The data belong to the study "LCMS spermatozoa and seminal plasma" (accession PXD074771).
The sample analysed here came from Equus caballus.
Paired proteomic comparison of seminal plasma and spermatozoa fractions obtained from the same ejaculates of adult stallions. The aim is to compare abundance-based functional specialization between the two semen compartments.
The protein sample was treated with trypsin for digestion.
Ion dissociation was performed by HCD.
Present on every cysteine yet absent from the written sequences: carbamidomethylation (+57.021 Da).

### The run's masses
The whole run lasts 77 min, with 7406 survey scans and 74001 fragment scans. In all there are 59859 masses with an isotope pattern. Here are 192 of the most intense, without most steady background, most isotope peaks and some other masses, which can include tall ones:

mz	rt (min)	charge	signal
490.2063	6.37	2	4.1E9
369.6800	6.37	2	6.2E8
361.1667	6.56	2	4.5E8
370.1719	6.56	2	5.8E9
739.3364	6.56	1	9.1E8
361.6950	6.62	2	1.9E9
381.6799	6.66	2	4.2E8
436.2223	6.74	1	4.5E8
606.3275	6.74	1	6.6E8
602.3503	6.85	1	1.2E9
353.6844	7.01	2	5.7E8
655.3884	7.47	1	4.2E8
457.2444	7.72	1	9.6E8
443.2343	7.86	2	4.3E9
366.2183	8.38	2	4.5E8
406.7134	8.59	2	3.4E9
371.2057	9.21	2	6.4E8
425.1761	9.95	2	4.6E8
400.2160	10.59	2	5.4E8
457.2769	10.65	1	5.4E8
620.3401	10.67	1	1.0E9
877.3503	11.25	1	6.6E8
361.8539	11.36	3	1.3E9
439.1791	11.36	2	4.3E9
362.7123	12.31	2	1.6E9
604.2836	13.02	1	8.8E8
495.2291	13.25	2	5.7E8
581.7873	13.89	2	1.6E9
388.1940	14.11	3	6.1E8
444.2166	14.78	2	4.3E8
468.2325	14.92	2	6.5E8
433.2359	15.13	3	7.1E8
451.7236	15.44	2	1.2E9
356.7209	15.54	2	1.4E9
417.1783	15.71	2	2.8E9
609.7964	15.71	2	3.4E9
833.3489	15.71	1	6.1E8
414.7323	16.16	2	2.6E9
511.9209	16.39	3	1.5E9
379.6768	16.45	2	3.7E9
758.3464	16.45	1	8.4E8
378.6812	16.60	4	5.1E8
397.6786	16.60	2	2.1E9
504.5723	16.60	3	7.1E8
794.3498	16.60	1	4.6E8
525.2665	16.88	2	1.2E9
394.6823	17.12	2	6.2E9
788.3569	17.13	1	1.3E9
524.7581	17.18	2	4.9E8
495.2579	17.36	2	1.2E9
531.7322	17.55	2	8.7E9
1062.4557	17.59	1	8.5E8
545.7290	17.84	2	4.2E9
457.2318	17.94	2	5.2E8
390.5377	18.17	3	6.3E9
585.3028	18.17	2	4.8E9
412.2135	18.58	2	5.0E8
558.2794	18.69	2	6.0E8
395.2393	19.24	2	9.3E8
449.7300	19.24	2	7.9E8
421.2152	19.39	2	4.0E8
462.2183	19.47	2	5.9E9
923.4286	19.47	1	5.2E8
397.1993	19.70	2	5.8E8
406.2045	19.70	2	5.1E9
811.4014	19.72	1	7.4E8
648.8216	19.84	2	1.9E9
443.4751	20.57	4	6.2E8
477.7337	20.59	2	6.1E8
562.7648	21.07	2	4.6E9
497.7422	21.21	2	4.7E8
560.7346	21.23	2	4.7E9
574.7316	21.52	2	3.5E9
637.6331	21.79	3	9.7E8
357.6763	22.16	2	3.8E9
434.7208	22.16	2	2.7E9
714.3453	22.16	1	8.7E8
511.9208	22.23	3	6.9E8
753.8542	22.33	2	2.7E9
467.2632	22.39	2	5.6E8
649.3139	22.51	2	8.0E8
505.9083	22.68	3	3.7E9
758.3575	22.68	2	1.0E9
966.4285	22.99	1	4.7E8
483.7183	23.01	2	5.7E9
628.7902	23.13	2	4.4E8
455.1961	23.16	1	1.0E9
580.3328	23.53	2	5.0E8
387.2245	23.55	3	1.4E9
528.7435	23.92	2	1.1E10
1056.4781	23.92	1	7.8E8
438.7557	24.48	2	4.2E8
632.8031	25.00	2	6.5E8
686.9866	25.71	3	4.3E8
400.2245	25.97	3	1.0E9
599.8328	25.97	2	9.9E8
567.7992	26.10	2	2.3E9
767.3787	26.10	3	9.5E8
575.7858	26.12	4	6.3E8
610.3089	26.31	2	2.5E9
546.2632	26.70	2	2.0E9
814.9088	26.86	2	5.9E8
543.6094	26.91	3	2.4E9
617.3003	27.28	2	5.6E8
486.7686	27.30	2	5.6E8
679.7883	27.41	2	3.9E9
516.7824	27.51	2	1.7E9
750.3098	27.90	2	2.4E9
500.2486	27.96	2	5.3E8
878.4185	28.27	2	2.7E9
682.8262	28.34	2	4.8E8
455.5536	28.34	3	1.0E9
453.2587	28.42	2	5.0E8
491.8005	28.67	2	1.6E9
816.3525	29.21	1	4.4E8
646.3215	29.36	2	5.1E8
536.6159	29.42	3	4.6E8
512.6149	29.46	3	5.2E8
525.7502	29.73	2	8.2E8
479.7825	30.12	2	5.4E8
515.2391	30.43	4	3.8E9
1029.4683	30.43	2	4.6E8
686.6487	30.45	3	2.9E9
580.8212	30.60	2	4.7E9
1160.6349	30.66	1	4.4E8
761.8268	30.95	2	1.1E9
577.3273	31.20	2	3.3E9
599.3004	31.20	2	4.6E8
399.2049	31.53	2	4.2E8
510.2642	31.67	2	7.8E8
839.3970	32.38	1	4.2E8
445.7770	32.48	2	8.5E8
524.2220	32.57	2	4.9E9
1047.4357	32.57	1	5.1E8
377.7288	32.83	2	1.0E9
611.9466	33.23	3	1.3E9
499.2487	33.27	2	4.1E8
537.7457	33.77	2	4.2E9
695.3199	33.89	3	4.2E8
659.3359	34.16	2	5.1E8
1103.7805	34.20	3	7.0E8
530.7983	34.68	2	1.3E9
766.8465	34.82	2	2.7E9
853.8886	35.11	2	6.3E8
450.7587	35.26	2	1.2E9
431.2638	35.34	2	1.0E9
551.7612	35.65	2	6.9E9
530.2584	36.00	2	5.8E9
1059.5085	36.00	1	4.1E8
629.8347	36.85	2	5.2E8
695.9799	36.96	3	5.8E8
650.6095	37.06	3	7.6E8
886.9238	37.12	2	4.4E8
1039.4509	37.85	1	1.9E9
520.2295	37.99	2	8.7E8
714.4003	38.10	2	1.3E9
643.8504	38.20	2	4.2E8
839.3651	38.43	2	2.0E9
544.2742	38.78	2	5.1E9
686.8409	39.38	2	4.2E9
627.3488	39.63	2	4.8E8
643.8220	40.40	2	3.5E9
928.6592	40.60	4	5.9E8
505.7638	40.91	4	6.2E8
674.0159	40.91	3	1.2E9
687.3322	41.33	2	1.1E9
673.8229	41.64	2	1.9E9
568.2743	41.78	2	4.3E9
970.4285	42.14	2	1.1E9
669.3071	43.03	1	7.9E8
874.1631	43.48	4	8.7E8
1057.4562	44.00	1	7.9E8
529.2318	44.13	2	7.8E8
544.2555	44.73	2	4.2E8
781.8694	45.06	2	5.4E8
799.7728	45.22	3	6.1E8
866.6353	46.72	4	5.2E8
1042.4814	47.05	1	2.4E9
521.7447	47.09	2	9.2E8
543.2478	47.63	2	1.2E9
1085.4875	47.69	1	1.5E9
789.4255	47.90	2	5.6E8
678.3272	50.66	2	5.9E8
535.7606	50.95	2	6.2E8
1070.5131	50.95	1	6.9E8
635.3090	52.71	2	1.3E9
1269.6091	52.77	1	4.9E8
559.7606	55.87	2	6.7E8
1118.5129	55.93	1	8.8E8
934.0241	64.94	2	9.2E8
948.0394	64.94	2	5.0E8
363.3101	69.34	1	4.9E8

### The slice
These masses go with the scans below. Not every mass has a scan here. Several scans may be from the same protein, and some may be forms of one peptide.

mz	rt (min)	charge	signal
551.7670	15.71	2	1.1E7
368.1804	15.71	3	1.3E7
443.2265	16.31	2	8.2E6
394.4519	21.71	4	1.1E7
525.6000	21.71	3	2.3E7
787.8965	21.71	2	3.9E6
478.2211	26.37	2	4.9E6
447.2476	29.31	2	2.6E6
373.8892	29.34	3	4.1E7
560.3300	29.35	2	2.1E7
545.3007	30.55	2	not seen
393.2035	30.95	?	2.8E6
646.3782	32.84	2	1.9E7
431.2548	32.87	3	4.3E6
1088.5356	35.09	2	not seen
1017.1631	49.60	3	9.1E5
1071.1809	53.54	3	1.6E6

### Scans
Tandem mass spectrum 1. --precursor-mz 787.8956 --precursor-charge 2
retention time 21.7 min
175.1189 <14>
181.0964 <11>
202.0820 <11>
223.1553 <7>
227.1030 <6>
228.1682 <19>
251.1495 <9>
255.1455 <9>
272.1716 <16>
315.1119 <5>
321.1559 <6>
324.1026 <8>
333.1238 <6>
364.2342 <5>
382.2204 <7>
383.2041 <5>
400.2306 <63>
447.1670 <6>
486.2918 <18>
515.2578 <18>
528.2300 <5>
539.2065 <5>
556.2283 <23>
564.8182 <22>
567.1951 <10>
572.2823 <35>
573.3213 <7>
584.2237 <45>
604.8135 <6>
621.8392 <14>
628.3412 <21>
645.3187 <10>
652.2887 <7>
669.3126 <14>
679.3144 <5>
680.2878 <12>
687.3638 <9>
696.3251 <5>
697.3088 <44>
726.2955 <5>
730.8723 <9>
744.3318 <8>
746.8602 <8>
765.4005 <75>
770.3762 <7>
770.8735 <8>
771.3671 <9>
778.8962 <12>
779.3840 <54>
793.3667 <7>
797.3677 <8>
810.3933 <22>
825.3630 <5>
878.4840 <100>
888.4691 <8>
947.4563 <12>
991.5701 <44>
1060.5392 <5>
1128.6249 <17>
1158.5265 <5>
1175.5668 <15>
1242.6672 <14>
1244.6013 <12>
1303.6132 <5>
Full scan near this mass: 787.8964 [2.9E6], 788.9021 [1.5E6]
Proposed peptide: NSMNHIIHIDQPR (very high)
Protein: Neprilysin (MME, F7B8E7)
Annotation: 878.48 y7 | 765.40 y6 | 400.23 y3 | 779.38 parent-NH3^2+ | 584.22 b5 | 697.31 b6 | 991.57 y8 | 556.23 a5 | 810.39 b7 | 564.82 y9^2+ | 628.34 y5 | 515.26 y4 | 1128.62 y9 | 272.17 y2 | 1175.57 b10 | 1242.67 y10 | 175.12 y1 | 669.31 a6 | 621.84 y10^2+ | 680.29 b6-NH3 | 947.46 b8 | 778.90 parent-H2O^2+ | 202.08 b2 | 567.20 b5-NH3 | 255.15 y2-NH3 | 687.36 y11^2+ | 251.15 int HI | 730.87 y12^2+ | 793.37 b7-NH3 | 223.16 int HI-CO | 382.22 y3-H2O | 447.17 b4 | 333.12 b3 | 383.20 y6^2+ | 1303.61 b11 | 1158.53 b10-NH3 | 1060.54 b9 | 364.23 int HII | 315.11 b3-H2O

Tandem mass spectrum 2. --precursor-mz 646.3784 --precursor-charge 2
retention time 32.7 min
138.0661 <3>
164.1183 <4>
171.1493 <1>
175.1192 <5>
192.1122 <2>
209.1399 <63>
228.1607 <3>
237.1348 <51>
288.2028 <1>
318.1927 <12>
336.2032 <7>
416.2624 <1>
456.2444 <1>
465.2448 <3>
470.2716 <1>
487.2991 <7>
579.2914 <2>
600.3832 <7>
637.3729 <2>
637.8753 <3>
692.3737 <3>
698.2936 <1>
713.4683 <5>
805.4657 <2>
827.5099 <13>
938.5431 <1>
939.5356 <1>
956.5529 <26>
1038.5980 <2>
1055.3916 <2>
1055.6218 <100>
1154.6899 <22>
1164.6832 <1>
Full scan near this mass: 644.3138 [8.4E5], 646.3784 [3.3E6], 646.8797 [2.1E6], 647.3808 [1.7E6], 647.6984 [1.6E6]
Proposed peptide: HVVENLIAQIR (very high)
Protein: Neprilysin (MME, F7B8E7)
Annotation: 1055.62 y9 | 209.14 a2 | 237.13 b2 | 956.55 y8 | 1154.69 y10 | 827.51 y7 | 318.19 b3-H2O | 336.20 b3 | 600.38 y5 | 487.30 y4 | 175.12 y1 | 713.47 y6 | 465.24 b4 | 692.37 b6 | 637.88 parent-H2O^2+ isotope | 1038.60 y9-NH3 | 579.29 b5 | 637.37 parent-H2O^2+ | 938.54 y8-H2O | 288.20 y2 | 470.27 y4-NH3 | 416.26 y3 | 456.24 int VENL

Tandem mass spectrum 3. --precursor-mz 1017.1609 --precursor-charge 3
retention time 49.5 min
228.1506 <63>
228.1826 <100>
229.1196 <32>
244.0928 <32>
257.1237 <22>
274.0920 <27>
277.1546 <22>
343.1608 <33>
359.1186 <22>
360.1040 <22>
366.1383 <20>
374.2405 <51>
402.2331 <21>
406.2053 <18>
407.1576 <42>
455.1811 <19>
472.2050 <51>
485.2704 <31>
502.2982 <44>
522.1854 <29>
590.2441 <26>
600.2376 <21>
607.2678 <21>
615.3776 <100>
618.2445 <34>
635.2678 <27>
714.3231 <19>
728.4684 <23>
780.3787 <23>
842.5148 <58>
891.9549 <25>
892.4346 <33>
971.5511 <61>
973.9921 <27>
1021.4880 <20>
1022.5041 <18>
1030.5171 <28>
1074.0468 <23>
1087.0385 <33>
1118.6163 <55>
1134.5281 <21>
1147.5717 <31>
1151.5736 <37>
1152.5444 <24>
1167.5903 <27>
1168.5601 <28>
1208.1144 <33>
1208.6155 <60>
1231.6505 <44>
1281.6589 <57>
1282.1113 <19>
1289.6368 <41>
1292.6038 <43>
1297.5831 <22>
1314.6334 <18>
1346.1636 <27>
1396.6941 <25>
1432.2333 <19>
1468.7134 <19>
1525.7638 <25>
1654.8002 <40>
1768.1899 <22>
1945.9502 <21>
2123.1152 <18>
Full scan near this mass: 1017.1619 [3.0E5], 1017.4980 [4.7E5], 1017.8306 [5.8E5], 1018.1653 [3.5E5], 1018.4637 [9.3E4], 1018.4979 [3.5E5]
Proposed peptide: LDNEYLELNYKEDEYFENIIQNLK (very high)
Protein: Neprilysin (MME, F7B8E7)
Annotation: 615.38 y5 | 971.55 y8 | 1208.62 y19^2+ isotope | 842.51 y7 | 1281.66 y10 | 1118.62 y9 | 472.21 b4 | 374.24 y3 | 502.30 y4 | 407.16 int NEY | 1289.64 y20^2+ | 1654.80 y13 | 1151.57 y18^2+ | 618.24 b5-NH3 | 1208.11 y19^2+ | 343.16 b3 | 1087.04 y17^2+ | 244.09 int NE | 229.12 b2 | 485.27 y4-NH3 | 522.19 int DNEY | 1030.52 y16^2+ | 635.27 b5 | 1525.76 y12 | 891.95 y14^2+ | 728.47 y6 | 277.15 int YL | 359.12 int DNE | 1945.95 y15 | 1021.49 y16-H2O^2+ | 1468.71 y23^2+ | 455.18 b4-NH3

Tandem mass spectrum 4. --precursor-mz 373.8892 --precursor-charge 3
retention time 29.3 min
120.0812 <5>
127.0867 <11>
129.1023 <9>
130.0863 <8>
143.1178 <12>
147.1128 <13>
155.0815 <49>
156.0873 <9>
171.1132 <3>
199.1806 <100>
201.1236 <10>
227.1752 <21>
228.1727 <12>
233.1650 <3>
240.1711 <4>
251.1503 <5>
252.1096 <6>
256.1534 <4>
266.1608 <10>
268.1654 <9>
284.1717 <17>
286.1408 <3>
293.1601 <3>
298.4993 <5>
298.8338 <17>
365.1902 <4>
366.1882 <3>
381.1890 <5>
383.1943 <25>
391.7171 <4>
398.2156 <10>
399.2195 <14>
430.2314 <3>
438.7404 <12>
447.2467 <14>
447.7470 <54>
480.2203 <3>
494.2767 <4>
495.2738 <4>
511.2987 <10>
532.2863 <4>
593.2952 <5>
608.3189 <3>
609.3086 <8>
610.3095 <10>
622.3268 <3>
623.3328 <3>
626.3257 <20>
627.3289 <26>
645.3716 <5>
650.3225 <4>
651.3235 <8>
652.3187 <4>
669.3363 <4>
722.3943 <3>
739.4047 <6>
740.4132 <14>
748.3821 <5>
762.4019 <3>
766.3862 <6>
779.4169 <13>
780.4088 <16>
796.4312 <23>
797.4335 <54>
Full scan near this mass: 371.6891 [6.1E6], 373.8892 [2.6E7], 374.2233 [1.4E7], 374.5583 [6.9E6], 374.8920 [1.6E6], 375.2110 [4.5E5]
Proposed peptide: LLPGIDLNHK (very high)
Protein: Neprilysin (MME, F7B8E7)
Annotation: 199.18 a2 | 383.19 int PGID | 796.43 y7 | 227.18 b2 | 626.33 y5 | 284.17 y2 | 447.25 y8^2+ | 147.11 y1 | 398.22 y3 | 266.16 y2-H2O | 511.30 y4 | 129.10 y1-H2O | 268.17 int LPG | 130.09 y1-NH3 | 739.40 y6 | 381.19 y3-NH3 | 298.50 y8^3+ | 256.15 y4^2+ | 494.28 y4-NH3 | 365.19 int LNH | 495.27 y9-NH3^2+ | 480.22 int DLNH | 608.32 y5-H2O | 286.14 int GID

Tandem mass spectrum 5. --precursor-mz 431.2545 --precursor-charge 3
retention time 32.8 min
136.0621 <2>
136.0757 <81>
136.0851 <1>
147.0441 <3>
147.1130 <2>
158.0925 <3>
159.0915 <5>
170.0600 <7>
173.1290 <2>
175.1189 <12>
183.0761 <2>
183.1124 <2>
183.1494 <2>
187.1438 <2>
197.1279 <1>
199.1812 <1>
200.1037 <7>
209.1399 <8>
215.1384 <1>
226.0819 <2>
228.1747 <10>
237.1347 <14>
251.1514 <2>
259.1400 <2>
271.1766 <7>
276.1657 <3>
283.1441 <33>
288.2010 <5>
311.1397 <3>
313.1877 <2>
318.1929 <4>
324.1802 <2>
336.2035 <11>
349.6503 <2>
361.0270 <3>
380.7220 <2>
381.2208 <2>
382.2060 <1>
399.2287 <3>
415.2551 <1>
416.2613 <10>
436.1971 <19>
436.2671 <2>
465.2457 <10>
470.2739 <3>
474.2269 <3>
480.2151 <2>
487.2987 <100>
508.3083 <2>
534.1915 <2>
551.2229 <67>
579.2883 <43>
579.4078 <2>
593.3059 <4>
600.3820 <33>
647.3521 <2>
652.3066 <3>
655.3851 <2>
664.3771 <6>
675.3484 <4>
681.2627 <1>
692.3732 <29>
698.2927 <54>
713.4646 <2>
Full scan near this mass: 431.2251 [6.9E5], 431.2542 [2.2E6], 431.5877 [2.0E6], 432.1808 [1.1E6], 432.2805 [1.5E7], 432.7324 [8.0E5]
Same neutral mass as scan 2, in a different charge state and at about the same time. The peaks in common include scan 2's b5, b6, y1, y2, y3, y4, y5 and y6.
Proposed peptide: HVVENLIAQIR (very high)
Protein: Neprilysin (MME, F7B8E7)
Annotation: 487.30 y4 | 579.29 b5 | 600.38 y5 | 692.37 b6 | 237.13 b2 | 175.12 y1 | 336.20 b3 | 465.25 b4 | 416.26 y3 | 209.14 a2 | 200.10 int AQ | 271.18 y2-NH3 | 664.38 a6 | 288.20 y2 | 318.19 b3-H2O | 675.35 b6-NH3 | 158.09 y1-NH3 | 470.27 y4-NH3 | 313.19 int IAQ | 713.46 y6

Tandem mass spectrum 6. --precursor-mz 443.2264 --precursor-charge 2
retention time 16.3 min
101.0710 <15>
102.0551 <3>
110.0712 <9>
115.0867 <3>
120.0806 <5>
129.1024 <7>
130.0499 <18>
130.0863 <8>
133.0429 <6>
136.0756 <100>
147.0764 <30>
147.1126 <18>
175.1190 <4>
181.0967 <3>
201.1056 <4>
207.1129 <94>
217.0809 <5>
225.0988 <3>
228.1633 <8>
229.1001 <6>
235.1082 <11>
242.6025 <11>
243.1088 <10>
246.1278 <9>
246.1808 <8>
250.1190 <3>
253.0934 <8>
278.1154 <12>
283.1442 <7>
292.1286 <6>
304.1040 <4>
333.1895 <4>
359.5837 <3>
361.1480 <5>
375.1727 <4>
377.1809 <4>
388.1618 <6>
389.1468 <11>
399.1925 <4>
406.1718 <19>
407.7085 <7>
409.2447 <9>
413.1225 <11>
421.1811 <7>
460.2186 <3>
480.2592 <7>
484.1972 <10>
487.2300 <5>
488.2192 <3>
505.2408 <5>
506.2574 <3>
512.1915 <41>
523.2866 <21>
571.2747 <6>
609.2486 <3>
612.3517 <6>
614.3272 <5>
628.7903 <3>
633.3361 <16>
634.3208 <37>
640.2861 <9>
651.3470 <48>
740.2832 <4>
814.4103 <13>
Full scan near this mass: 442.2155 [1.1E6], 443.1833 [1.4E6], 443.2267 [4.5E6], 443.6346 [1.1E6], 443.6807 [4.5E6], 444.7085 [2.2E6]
Proposed peptide: AYQNYVK (very high)
Protein: Neprilysin (MME, F7B8E7)
Annotation: 136.08 Imm-Y | 207.11 a2 | 651.35 y5 | 634.32 y5-NH3 | 523.29 y4 | 406.17 int YQN | 147.11 y1 | 101.07 Imm-Q | 814.41 y6 | 235.11 b2 | 243.11 int QN | 409.24 y3 | 246.18 y2 | 130.09 y1-NH3 | 129.10 y1-H2O | 407.71 y6^2+ | 292.13 int YQ | 505.24 int QNYV | 377.18 int NYV | 399.19 y6-NH3^2+ | 506.26 y4-NH3
Probably co-isolated: HDCVPMQ [z=2] - 147.08 y1 | 253.09 b2 | 278.12 y2 | 375.17 y3 | 413.12 b3 | 512.19 b4 | 609.25 b5 | 740.28 b6

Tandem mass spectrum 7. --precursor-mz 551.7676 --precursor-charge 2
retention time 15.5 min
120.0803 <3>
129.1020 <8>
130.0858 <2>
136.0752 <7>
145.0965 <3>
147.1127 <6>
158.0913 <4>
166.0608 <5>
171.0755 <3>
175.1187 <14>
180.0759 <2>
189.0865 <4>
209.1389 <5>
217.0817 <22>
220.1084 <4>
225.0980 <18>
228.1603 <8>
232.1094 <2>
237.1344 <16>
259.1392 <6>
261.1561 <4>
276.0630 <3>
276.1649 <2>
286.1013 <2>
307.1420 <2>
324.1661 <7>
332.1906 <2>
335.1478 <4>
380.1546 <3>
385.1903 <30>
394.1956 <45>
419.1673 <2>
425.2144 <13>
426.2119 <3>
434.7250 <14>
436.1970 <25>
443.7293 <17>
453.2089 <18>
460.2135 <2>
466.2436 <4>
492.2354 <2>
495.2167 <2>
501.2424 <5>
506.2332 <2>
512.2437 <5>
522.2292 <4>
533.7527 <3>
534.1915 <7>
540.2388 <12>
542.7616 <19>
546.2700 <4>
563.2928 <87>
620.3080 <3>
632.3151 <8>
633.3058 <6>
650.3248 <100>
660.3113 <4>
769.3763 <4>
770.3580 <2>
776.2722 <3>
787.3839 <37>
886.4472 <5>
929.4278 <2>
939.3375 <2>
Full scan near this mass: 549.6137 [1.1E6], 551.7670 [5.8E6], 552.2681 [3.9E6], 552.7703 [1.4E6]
Proposed peptide: TDVHSPGSFR (very high)
Protein: Neprilysin (MME, F7B8E7)
Annotation: 650.32 y6 | 563.29 y5 | 394.20 y7^2+ | 787.38 y7 | 385.19 y7-H2O^2+ | 217.08 b2 | 542.76 parent-H2O^2+ | 225.10 int HS | 453.21 b4 | 443.73 y8^2+ | 237.13 int VH | 434.73 y8-H2O^2+ | 175.12 y1 | 425.21 a4 | 540.24 b5 | 632.32 y6-H2O | 324.17 int VHS | 886.45 y8 | 209.14 int VH-CO | 512.24 a5 | 501.24 y9^2+ | 189.09 a2 | 522.23 b5-H2O | 466.24 y4 | 769.38 y7-H2O | 546.27 y5-NH3 | 158.09 y1-NH3 | 120.08 Imm-F | 770.36 y7-NH3 | 492.24 y9-H2O^2+

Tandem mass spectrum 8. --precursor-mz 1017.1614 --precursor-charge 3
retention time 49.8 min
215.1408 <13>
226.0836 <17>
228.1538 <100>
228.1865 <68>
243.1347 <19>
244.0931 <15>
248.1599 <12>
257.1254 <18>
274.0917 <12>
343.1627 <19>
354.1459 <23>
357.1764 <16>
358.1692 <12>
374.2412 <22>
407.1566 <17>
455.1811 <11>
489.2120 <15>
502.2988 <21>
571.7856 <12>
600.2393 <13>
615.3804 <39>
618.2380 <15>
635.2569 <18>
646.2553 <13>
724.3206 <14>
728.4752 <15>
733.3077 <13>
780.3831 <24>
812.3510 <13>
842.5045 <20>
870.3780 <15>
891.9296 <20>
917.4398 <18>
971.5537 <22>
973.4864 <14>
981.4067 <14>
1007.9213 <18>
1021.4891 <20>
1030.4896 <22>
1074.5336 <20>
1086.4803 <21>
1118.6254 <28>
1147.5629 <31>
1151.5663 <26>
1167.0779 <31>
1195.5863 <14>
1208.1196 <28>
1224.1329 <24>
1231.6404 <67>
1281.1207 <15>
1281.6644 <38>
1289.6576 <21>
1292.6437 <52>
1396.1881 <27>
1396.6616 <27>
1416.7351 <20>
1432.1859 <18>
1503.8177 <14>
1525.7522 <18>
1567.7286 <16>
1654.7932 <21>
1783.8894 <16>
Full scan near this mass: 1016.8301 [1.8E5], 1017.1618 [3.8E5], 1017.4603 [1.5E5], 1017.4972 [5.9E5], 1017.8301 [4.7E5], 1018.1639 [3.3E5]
The same precursor as scan 3 and at about the same time. Recurring here: that scan's y8, y9, y10, y12, y13, y18^2+, y19^2+ and y20^2+.
Proposed peptide: LDNEYLELNYKEDEYFENIIQNLK (very high)
Protein: Neprilysin (MME, F7B8E7)
Annotation: 615.38 y5 | 1281.66 y10 | 1118.63 y9 | 1208.12 y19^2+ | 1151.57 y18^2+ | 374.24 y3 | 971.55 y8 | 1030.49 y16^2+ | 1654.79 y13 | 502.30 y4 | 1289.66 y20^2+ | 842.50 y7 | 1021.49 y16-H2O^2+ | 343.16 b3 | 243.13 y4-NH3^2+ | 1525.75 y12 | 635.26 b5 | 407.16 int NEY | 357.18 int ELN | 1281.12 y20-NH3^2+ | 728.48 y6 | 618.24 b5-NH3 | 973.49 y15^2+ | 455.18 b4-NH3

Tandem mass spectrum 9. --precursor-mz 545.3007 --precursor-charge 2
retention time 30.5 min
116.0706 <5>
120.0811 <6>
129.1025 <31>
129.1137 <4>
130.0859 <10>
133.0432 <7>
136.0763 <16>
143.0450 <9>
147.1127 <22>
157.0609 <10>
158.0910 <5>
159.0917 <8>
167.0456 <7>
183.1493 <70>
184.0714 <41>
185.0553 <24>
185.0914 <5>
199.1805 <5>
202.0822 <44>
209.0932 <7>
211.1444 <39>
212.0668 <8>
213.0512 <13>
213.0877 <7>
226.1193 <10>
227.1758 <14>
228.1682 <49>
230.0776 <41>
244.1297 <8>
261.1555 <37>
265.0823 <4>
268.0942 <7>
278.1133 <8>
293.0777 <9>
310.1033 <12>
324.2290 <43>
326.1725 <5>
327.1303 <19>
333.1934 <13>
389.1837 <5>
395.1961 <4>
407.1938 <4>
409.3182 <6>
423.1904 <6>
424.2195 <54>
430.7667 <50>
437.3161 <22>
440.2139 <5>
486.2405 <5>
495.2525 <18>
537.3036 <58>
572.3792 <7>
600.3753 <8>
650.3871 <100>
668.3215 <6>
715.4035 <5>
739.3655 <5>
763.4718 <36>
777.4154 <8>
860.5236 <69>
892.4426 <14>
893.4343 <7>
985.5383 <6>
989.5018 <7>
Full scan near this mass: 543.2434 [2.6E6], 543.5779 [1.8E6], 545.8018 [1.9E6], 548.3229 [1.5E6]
Proposed peptide: NDPILLYNK (very high)
Protein: Neprilysin (MME, F7B8E7)
Annotation: 650.39 y5 | 183.15 int PI-CO | 860.52 y7 | 537.30 y4 | 424.22 y3 | 430.77 y7^2+ | 202.08 a2 | 324.23 int PIL | 230.08 b2 | 211.14 int PI | 261.16 y2 | 763.47 y6 | 129.10 y1-H2O | 147.11 y1 | 437.32 int PILL | 327.13 b3 | 136.08 Imm-Y | 227.18 int IL | 213.05 b2-NH3 | 310.10 b3-NH3 | 130.09 y1-NH3 | 212.07 b2-H2O | 244.13 y2-NH3 | 600.38 int PILLY | 278.11 int YN | 213.09 int DP | 423.19 b4-NH3 | 185.09 int DP-CO | 199.18 int IL-CO | 326.17 int DPI | 440.21 b4 | 407.19 y3-NH3

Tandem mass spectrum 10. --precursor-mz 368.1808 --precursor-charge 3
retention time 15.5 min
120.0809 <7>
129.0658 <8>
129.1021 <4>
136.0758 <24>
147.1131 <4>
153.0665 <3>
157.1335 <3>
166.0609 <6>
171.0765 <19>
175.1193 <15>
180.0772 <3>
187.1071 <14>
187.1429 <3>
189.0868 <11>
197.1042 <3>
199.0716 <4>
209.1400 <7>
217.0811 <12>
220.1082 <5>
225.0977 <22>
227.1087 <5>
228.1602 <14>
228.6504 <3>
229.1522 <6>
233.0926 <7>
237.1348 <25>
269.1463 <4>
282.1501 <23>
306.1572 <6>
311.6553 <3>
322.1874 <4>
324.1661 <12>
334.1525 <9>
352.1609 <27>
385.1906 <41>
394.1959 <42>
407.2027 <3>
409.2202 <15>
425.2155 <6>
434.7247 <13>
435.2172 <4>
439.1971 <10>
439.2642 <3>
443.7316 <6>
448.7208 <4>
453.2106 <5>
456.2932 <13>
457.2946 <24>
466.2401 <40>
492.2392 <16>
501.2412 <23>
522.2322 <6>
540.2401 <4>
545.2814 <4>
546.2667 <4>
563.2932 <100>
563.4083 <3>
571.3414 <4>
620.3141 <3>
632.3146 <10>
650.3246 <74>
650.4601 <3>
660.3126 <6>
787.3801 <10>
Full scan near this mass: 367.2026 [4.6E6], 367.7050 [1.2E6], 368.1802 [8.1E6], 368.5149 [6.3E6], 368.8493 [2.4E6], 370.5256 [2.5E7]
The same neutral mass as scan 7, in a different charge state and at about the same time. Shared peaks include scan 7's y1, y4, y5, y6, y7, y7^2+, y8^2+ and y9^2+.
Proposed peptide: TDVHSPGSFR (very high)
Protein: Neprilysin (MME, F7B8E7)
Annotation: 563.29 y5 | 650.32 y6 | 394.20 y7^2+ | 385.19 y7-H2O^2+ | 466.24 y4 | 352.16 int DVH | 237.13 int VH | 501.24 y9^2+ | 282.15 y5^2+ | 225.10 int HS | 492.24 y9-H2O^2+ | 409.22 y3 | 175.12 y1 | 434.72 y8-H2O^2+ | 217.08 b2 | 324.17 int VHS | 189.09 a2 | 787.38 y7 | 632.31 y6-H2O | 209.14 int VH-CO | 120.08 Imm-F | 522.23 b5-H2O | 306.16 int VHS-H2O | 443.73 y8^2+ | 425.22 a4 | 453.21 b4 | 227.11 b4^2+ | 435.22 y8-NH3^2+ | 322.19 y2 | 546.27 y5-NH3 | 199.07 b2-H2O | 545.28 y5-H2O | 540.24 b5 | 197.10 int HS-CO

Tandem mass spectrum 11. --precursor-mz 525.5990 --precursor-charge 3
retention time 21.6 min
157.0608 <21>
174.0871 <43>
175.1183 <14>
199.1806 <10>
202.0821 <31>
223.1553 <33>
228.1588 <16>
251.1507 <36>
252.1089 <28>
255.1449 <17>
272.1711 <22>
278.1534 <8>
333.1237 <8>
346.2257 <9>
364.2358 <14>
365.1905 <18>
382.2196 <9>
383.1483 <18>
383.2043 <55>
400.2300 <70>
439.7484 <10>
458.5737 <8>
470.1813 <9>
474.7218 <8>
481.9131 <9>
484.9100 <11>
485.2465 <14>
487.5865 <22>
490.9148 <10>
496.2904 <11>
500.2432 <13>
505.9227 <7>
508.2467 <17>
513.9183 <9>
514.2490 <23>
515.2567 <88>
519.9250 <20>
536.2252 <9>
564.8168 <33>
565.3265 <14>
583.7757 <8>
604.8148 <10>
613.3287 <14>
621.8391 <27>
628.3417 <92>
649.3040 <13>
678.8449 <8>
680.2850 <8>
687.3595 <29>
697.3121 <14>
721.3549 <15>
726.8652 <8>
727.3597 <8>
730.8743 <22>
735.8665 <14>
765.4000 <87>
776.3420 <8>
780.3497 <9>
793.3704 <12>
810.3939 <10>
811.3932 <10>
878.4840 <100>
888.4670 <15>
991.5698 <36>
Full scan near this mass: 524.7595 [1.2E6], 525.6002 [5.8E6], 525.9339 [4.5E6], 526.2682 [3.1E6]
The same neutral mass as scan 1, in a different charge state and at about the same time. Shared peaks include scan 1's y6, y6^2+, y7, y8, y9^2+, y10^2+, y11^2+ and y12^2+.
Proposed peptide: NSMNHIIHIDQPR (very high)
Protein: Neprilysin (MME, F7B8E7)
Annotation: 878.48 y7 | 628.34 y5 | 515.26 y4 | 765.40 y6 | 400.23 y3 | 383.20 y6^2+ | 174.09 a2 | 991.57 y8 | 251.15 int HI | 564.82 y9^2+ | 223.16 int HI-CO | 202.08 b2 | 687.36 y11^2+ | 252.11 int NH | 621.84 y10^2+ | 730.87 y12^2+ | 487.59 y12^3+ | 272.17 y2 | 519.93 parent-NH3^3+ | 383.15 int MNH | 365.19 int NHI | 255.14 y2-NH3 | 613.33 y10-NH3^2+ | 697.31 b6 | 175.12 y1 | 364.24 int HII | 793.37 b7-NH3 | 496.29 y8^2+ | 811.39 b7 isotope | 810.39 b7 | 439.75 y7^2+ | 470.18 int SMNH | 382.22 y3-H2O | 333.12 b3 | 458.57 y11^3+ | 678.84 y11-NH3^2+ | 680.29 b6-NH3

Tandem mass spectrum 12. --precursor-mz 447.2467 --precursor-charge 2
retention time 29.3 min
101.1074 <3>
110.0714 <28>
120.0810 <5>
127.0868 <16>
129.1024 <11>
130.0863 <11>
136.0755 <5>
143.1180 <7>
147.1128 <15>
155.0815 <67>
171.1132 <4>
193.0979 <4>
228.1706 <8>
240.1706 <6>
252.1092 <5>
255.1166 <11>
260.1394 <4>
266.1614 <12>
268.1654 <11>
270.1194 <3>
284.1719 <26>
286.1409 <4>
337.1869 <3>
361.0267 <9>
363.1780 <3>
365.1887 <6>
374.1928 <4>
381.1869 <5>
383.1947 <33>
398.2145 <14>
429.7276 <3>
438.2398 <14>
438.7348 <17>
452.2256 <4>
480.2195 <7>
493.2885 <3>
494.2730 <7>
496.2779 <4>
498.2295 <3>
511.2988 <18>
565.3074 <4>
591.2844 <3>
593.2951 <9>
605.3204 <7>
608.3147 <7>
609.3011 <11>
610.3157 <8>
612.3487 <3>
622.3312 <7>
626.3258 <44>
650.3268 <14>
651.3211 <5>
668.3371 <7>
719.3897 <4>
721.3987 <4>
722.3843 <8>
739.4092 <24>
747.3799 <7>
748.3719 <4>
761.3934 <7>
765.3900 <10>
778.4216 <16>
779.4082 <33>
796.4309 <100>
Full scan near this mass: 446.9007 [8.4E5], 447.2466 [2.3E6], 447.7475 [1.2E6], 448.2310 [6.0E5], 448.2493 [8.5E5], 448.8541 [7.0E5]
Compared with scan 4, this peptide measures about 226.17 Da lighter. The two peak together, so the shorter may have broken off the longer in the ion source. Shared peaks include that scan's y1, y2, y3, y4, y5, y6 and y7.
Proposed peptide: PGIDLNHK (very high)
Protein: Neprilysin (MME, F7B8E7)
Annotation: 796.43 y7 | 155.08 b2 | 626.33 y5 | 779.41 y7-NH3 | 383.19 b4 | 110.07 Imm-H | 284.17 y2 | 739.41 y6 | 511.30 y4 | 438.73 parent-NH3^2+ | 127.09 a2 | 778.42 y7-H2O | 147.11 y1 | 398.21 y3 | 438.24 parent-H2O^2+ | 266.16 y2-H2O | 609.30 y5-NH3 | 129.10 y1-H2O | 268.17 b3 | 130.09 y1-NH3 | 593.30 b6-NH3 | 610.32 b6 | 722.38 y6-NH3 | 747.38 b7 | 608.31 y5-H2O | 480.22 int DLNH | 494.27 y4-NH3 | 143.12 int GI-CO | 240.17 a3 | 252.11 int NH | 381.19 y3-NH3 | 171.11 int GI | 721.40 y6-H2O | 374.19 b7^2+ | 496.28 b5 | 286.14 int GID | 101.11 Imm-K | 493.29 y4-H2O

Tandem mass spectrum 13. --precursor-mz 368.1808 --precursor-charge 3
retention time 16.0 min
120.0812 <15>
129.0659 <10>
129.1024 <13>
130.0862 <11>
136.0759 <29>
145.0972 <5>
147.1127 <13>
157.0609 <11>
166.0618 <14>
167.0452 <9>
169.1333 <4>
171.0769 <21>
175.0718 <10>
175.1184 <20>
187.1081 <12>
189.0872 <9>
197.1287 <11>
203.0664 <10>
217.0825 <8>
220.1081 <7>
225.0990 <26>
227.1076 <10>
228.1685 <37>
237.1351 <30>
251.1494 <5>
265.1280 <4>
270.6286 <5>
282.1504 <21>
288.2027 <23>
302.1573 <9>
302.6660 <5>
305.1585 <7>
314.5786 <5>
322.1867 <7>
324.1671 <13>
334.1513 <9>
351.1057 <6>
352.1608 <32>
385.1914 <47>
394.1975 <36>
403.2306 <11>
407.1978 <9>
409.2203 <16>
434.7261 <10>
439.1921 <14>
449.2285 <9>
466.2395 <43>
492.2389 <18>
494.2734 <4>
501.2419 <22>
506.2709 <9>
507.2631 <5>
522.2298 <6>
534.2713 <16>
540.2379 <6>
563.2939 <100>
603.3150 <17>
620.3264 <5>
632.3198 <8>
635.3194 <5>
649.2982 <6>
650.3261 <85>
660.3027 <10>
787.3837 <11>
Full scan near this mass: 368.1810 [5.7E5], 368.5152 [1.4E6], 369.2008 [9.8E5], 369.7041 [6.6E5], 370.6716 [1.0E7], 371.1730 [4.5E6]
The same precursor as scan 10. The peaks in common include scan 10's y3, y4, y5, y5^2+, y6, y7, y7^2+ and y9^2+.
Proposed peptide: TDVHSPGSFR (very high)
Protein: Neprilysin (MME, F7B8E7)
Annotation: 563.29 y5 | 650.33 y6 | 385.19 y7-H2O^2+ | 466.24 y4 | 394.20 y7^2+ | 352.16 int DVH | 237.14 int VH | 225.10 int HS | 501.24 y9^2+ | 282.15 y5^2+ | 175.12 y1 | 492.24 y9-H2O^2+ | 409.22 y3 | 120.08 Imm-F | 439.19 int DVHS | 324.17 int VHS | 787.38 y7 | 227.11 b4^2+ | 434.73 y8-H2O^2+ | 189.09 a2 | 217.08 b2 | 632.32 y6-H2O | 322.19 y2 | 305.16 y2-NH3 | 522.23 b5-H2O | 540.24 b5 | 270.63 b5^2+

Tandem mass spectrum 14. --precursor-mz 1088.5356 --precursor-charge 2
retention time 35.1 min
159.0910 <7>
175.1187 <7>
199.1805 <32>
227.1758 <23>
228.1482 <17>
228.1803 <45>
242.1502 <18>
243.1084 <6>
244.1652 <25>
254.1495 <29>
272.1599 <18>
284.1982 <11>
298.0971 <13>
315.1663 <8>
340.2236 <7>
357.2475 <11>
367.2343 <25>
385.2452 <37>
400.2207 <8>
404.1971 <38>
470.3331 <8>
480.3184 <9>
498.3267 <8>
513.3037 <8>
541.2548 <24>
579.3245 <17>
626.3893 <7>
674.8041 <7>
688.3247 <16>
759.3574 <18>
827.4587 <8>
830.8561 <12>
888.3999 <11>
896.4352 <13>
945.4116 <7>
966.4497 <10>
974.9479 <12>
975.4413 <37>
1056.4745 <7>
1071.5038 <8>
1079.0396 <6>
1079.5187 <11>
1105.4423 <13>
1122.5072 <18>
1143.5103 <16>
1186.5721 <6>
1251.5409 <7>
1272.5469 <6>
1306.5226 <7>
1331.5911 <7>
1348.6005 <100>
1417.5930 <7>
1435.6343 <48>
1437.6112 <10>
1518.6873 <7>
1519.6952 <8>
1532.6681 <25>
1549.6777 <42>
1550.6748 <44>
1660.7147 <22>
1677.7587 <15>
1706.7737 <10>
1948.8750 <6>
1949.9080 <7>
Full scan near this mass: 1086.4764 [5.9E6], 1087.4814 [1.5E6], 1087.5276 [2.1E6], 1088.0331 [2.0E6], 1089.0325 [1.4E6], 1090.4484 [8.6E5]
Proposed peptide: IIGTLQNSPEFSEAFHCPK as its M+1 isotope (very high)
Protein: Neprilysin (MME, F7B8E7)
Annotation: 1348.60 y11 | 1435.63 y12 | 1550.67 y13 isotope | 1549.68 y13 | 404.20 y3 | 975.44 y8 | 385.25 b4 | 199.18 a2 | 254.15 int IGT-H2O | 1532.67 y13-NH3 | 244.17 y2 | 367.23 b4-H2O | 541.25 y4 | 227.18 b2 | 1660.71 y14-NH3 | 1122.51 y9 | 759.36 y6 | 242.15 int LQ | 272.16 int IGT | 688.32 y5 | 298.10 int HC | 830.86 y14-NH3^2+ | 974.95 y17^2+ | 888.40 y7 | 1079.52 parent-NH3^2+ | 284.20 b3 | 357.25 a4 | 966.45 b17^2+ | 480.32 b5-H2O | 827.46 b8 | 470.33 a5 | 400.22 int GTLQ | 498.33 b5 | 674.80 y11^2+ | 1251.54 y10 | 1331.59 y11-NH3 | 626.39 b6 | 243.11 int QN | 1079.04 parent-H2O^2+ | 1948.88 y17

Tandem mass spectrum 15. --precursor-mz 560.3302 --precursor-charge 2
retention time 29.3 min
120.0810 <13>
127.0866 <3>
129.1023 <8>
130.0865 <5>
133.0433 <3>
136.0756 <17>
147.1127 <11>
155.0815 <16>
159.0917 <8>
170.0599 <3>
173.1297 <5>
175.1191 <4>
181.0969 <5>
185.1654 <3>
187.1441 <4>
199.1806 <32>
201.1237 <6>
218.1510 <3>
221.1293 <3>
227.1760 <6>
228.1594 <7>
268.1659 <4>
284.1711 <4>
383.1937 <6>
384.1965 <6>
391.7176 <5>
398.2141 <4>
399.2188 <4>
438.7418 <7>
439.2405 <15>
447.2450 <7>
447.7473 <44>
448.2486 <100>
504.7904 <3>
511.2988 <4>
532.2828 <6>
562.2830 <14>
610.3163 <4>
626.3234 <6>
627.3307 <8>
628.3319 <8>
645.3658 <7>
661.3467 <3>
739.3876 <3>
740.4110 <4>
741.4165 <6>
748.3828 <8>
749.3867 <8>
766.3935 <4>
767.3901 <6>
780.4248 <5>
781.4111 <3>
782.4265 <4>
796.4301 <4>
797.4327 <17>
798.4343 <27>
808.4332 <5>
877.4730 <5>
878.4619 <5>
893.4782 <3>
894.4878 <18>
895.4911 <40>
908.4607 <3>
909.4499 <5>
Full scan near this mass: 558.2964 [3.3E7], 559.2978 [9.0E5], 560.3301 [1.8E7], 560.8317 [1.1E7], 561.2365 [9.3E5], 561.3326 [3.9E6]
Same neutral mass as scan 4, in a different charge state and at about the same time. Shared peaks include scan 4's b2, y1, y2, y3, y4, y5, y7 and y8^2+.
Proposed peptide: LLPGIDLNHK (high)
Protein: Neprilysin (MME, F7B8E7)
Annotation: 199.18 a2 | 147.11 y1 | 129.10 y1-H2O | 447.25 y8^2+ | 227.18 b2 | 626.32 y5 | 130.09 y1-NH3 | 284.17 y2 | 796.43 y7 | 398.21 y3 | 511.30 y4 | 893.48 y8

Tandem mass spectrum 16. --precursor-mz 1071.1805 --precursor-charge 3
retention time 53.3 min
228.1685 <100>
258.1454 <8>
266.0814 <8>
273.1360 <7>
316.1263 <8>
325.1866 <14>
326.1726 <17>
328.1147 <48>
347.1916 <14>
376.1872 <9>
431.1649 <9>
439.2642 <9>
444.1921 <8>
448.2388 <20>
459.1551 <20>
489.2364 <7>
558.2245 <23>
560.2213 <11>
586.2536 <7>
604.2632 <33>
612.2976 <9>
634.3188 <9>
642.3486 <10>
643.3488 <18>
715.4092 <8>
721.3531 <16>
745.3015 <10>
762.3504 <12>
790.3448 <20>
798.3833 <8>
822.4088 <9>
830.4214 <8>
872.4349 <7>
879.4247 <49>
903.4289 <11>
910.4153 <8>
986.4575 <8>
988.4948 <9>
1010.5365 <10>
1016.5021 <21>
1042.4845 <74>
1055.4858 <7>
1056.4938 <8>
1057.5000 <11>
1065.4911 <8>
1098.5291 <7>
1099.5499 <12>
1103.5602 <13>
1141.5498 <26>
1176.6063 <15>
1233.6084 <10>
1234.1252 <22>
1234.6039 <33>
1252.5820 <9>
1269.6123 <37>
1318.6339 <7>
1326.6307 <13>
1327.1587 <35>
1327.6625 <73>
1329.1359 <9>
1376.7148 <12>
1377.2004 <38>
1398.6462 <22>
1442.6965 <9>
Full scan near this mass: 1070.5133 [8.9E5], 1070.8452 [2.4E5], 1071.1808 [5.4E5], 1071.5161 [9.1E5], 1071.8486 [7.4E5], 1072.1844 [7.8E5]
Proposed peptide: LLPDIYDWPVATENWEQVYGTSWTAEK (very high)
Protein: Neprilysin (MME, F7B8E7)
Annotation: 1042.48 y9 | 879.42 y8 | 1269.61 y11 | 604.26 int PDIYD | 1141.55 y10 | 1398.65 y12 | 1016.50 b8 | 448.24 y4 | 790.34 int PDIYDW | 326.17 int LPD | 721.35 y6 | 347.19 y3 | 822.41 y7 | 612.30 int PVATEN | 634.32 y5 | 1252.58 y11-NH3 | 830.42 b7 | 258.15 y2-H2O | 1065.49 parent-NH3^3+ | 715.41 b6 | 1098.53 y19^2+ | 489.24 int PDIY

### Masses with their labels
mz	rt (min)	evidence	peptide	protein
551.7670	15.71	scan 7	TDVHSPGSFR	MME
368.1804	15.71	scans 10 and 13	TDVHSPGSFR	MME
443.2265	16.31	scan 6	AYQNYVK	MME
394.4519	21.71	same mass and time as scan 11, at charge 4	NSMNHIIHIDQPR	MME
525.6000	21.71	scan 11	NSMNHIIHIDQPR	MME
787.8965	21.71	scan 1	NSMNHIIHIDQPR	MME
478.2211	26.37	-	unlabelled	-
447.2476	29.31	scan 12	PGIDLNHK	MME
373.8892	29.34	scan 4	LLPGIDLNHK	MME
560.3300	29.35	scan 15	LLPGIDLNHK	MME
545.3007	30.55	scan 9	NDPILLYNK	MME
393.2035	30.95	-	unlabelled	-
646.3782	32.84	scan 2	HVVENLIAQIR	MME
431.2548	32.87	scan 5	HVVENLIAQIR	MME
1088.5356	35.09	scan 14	IIGTLQNSPEFSEAFHCPK as its M+1 isotope	MME
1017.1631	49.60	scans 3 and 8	LDNEYLELNYKEDEYFENIIQNLK	MME
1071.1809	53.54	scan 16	LLPDIYDWPVATENWEQVYGTSWTAEK	MME

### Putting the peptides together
- Scans 1, 2, 3, 4, 5, 6, 7, 8, 9, 10, 11, 12, 13, 14, 15 and 16: 10 peptides of Neprilysin (MME, F7B8E7). These scans cover residues 160-186, 211-223, 294-302, 438-448, 493-516, 661-667, 674-683 and 709-737 of its 750 residues.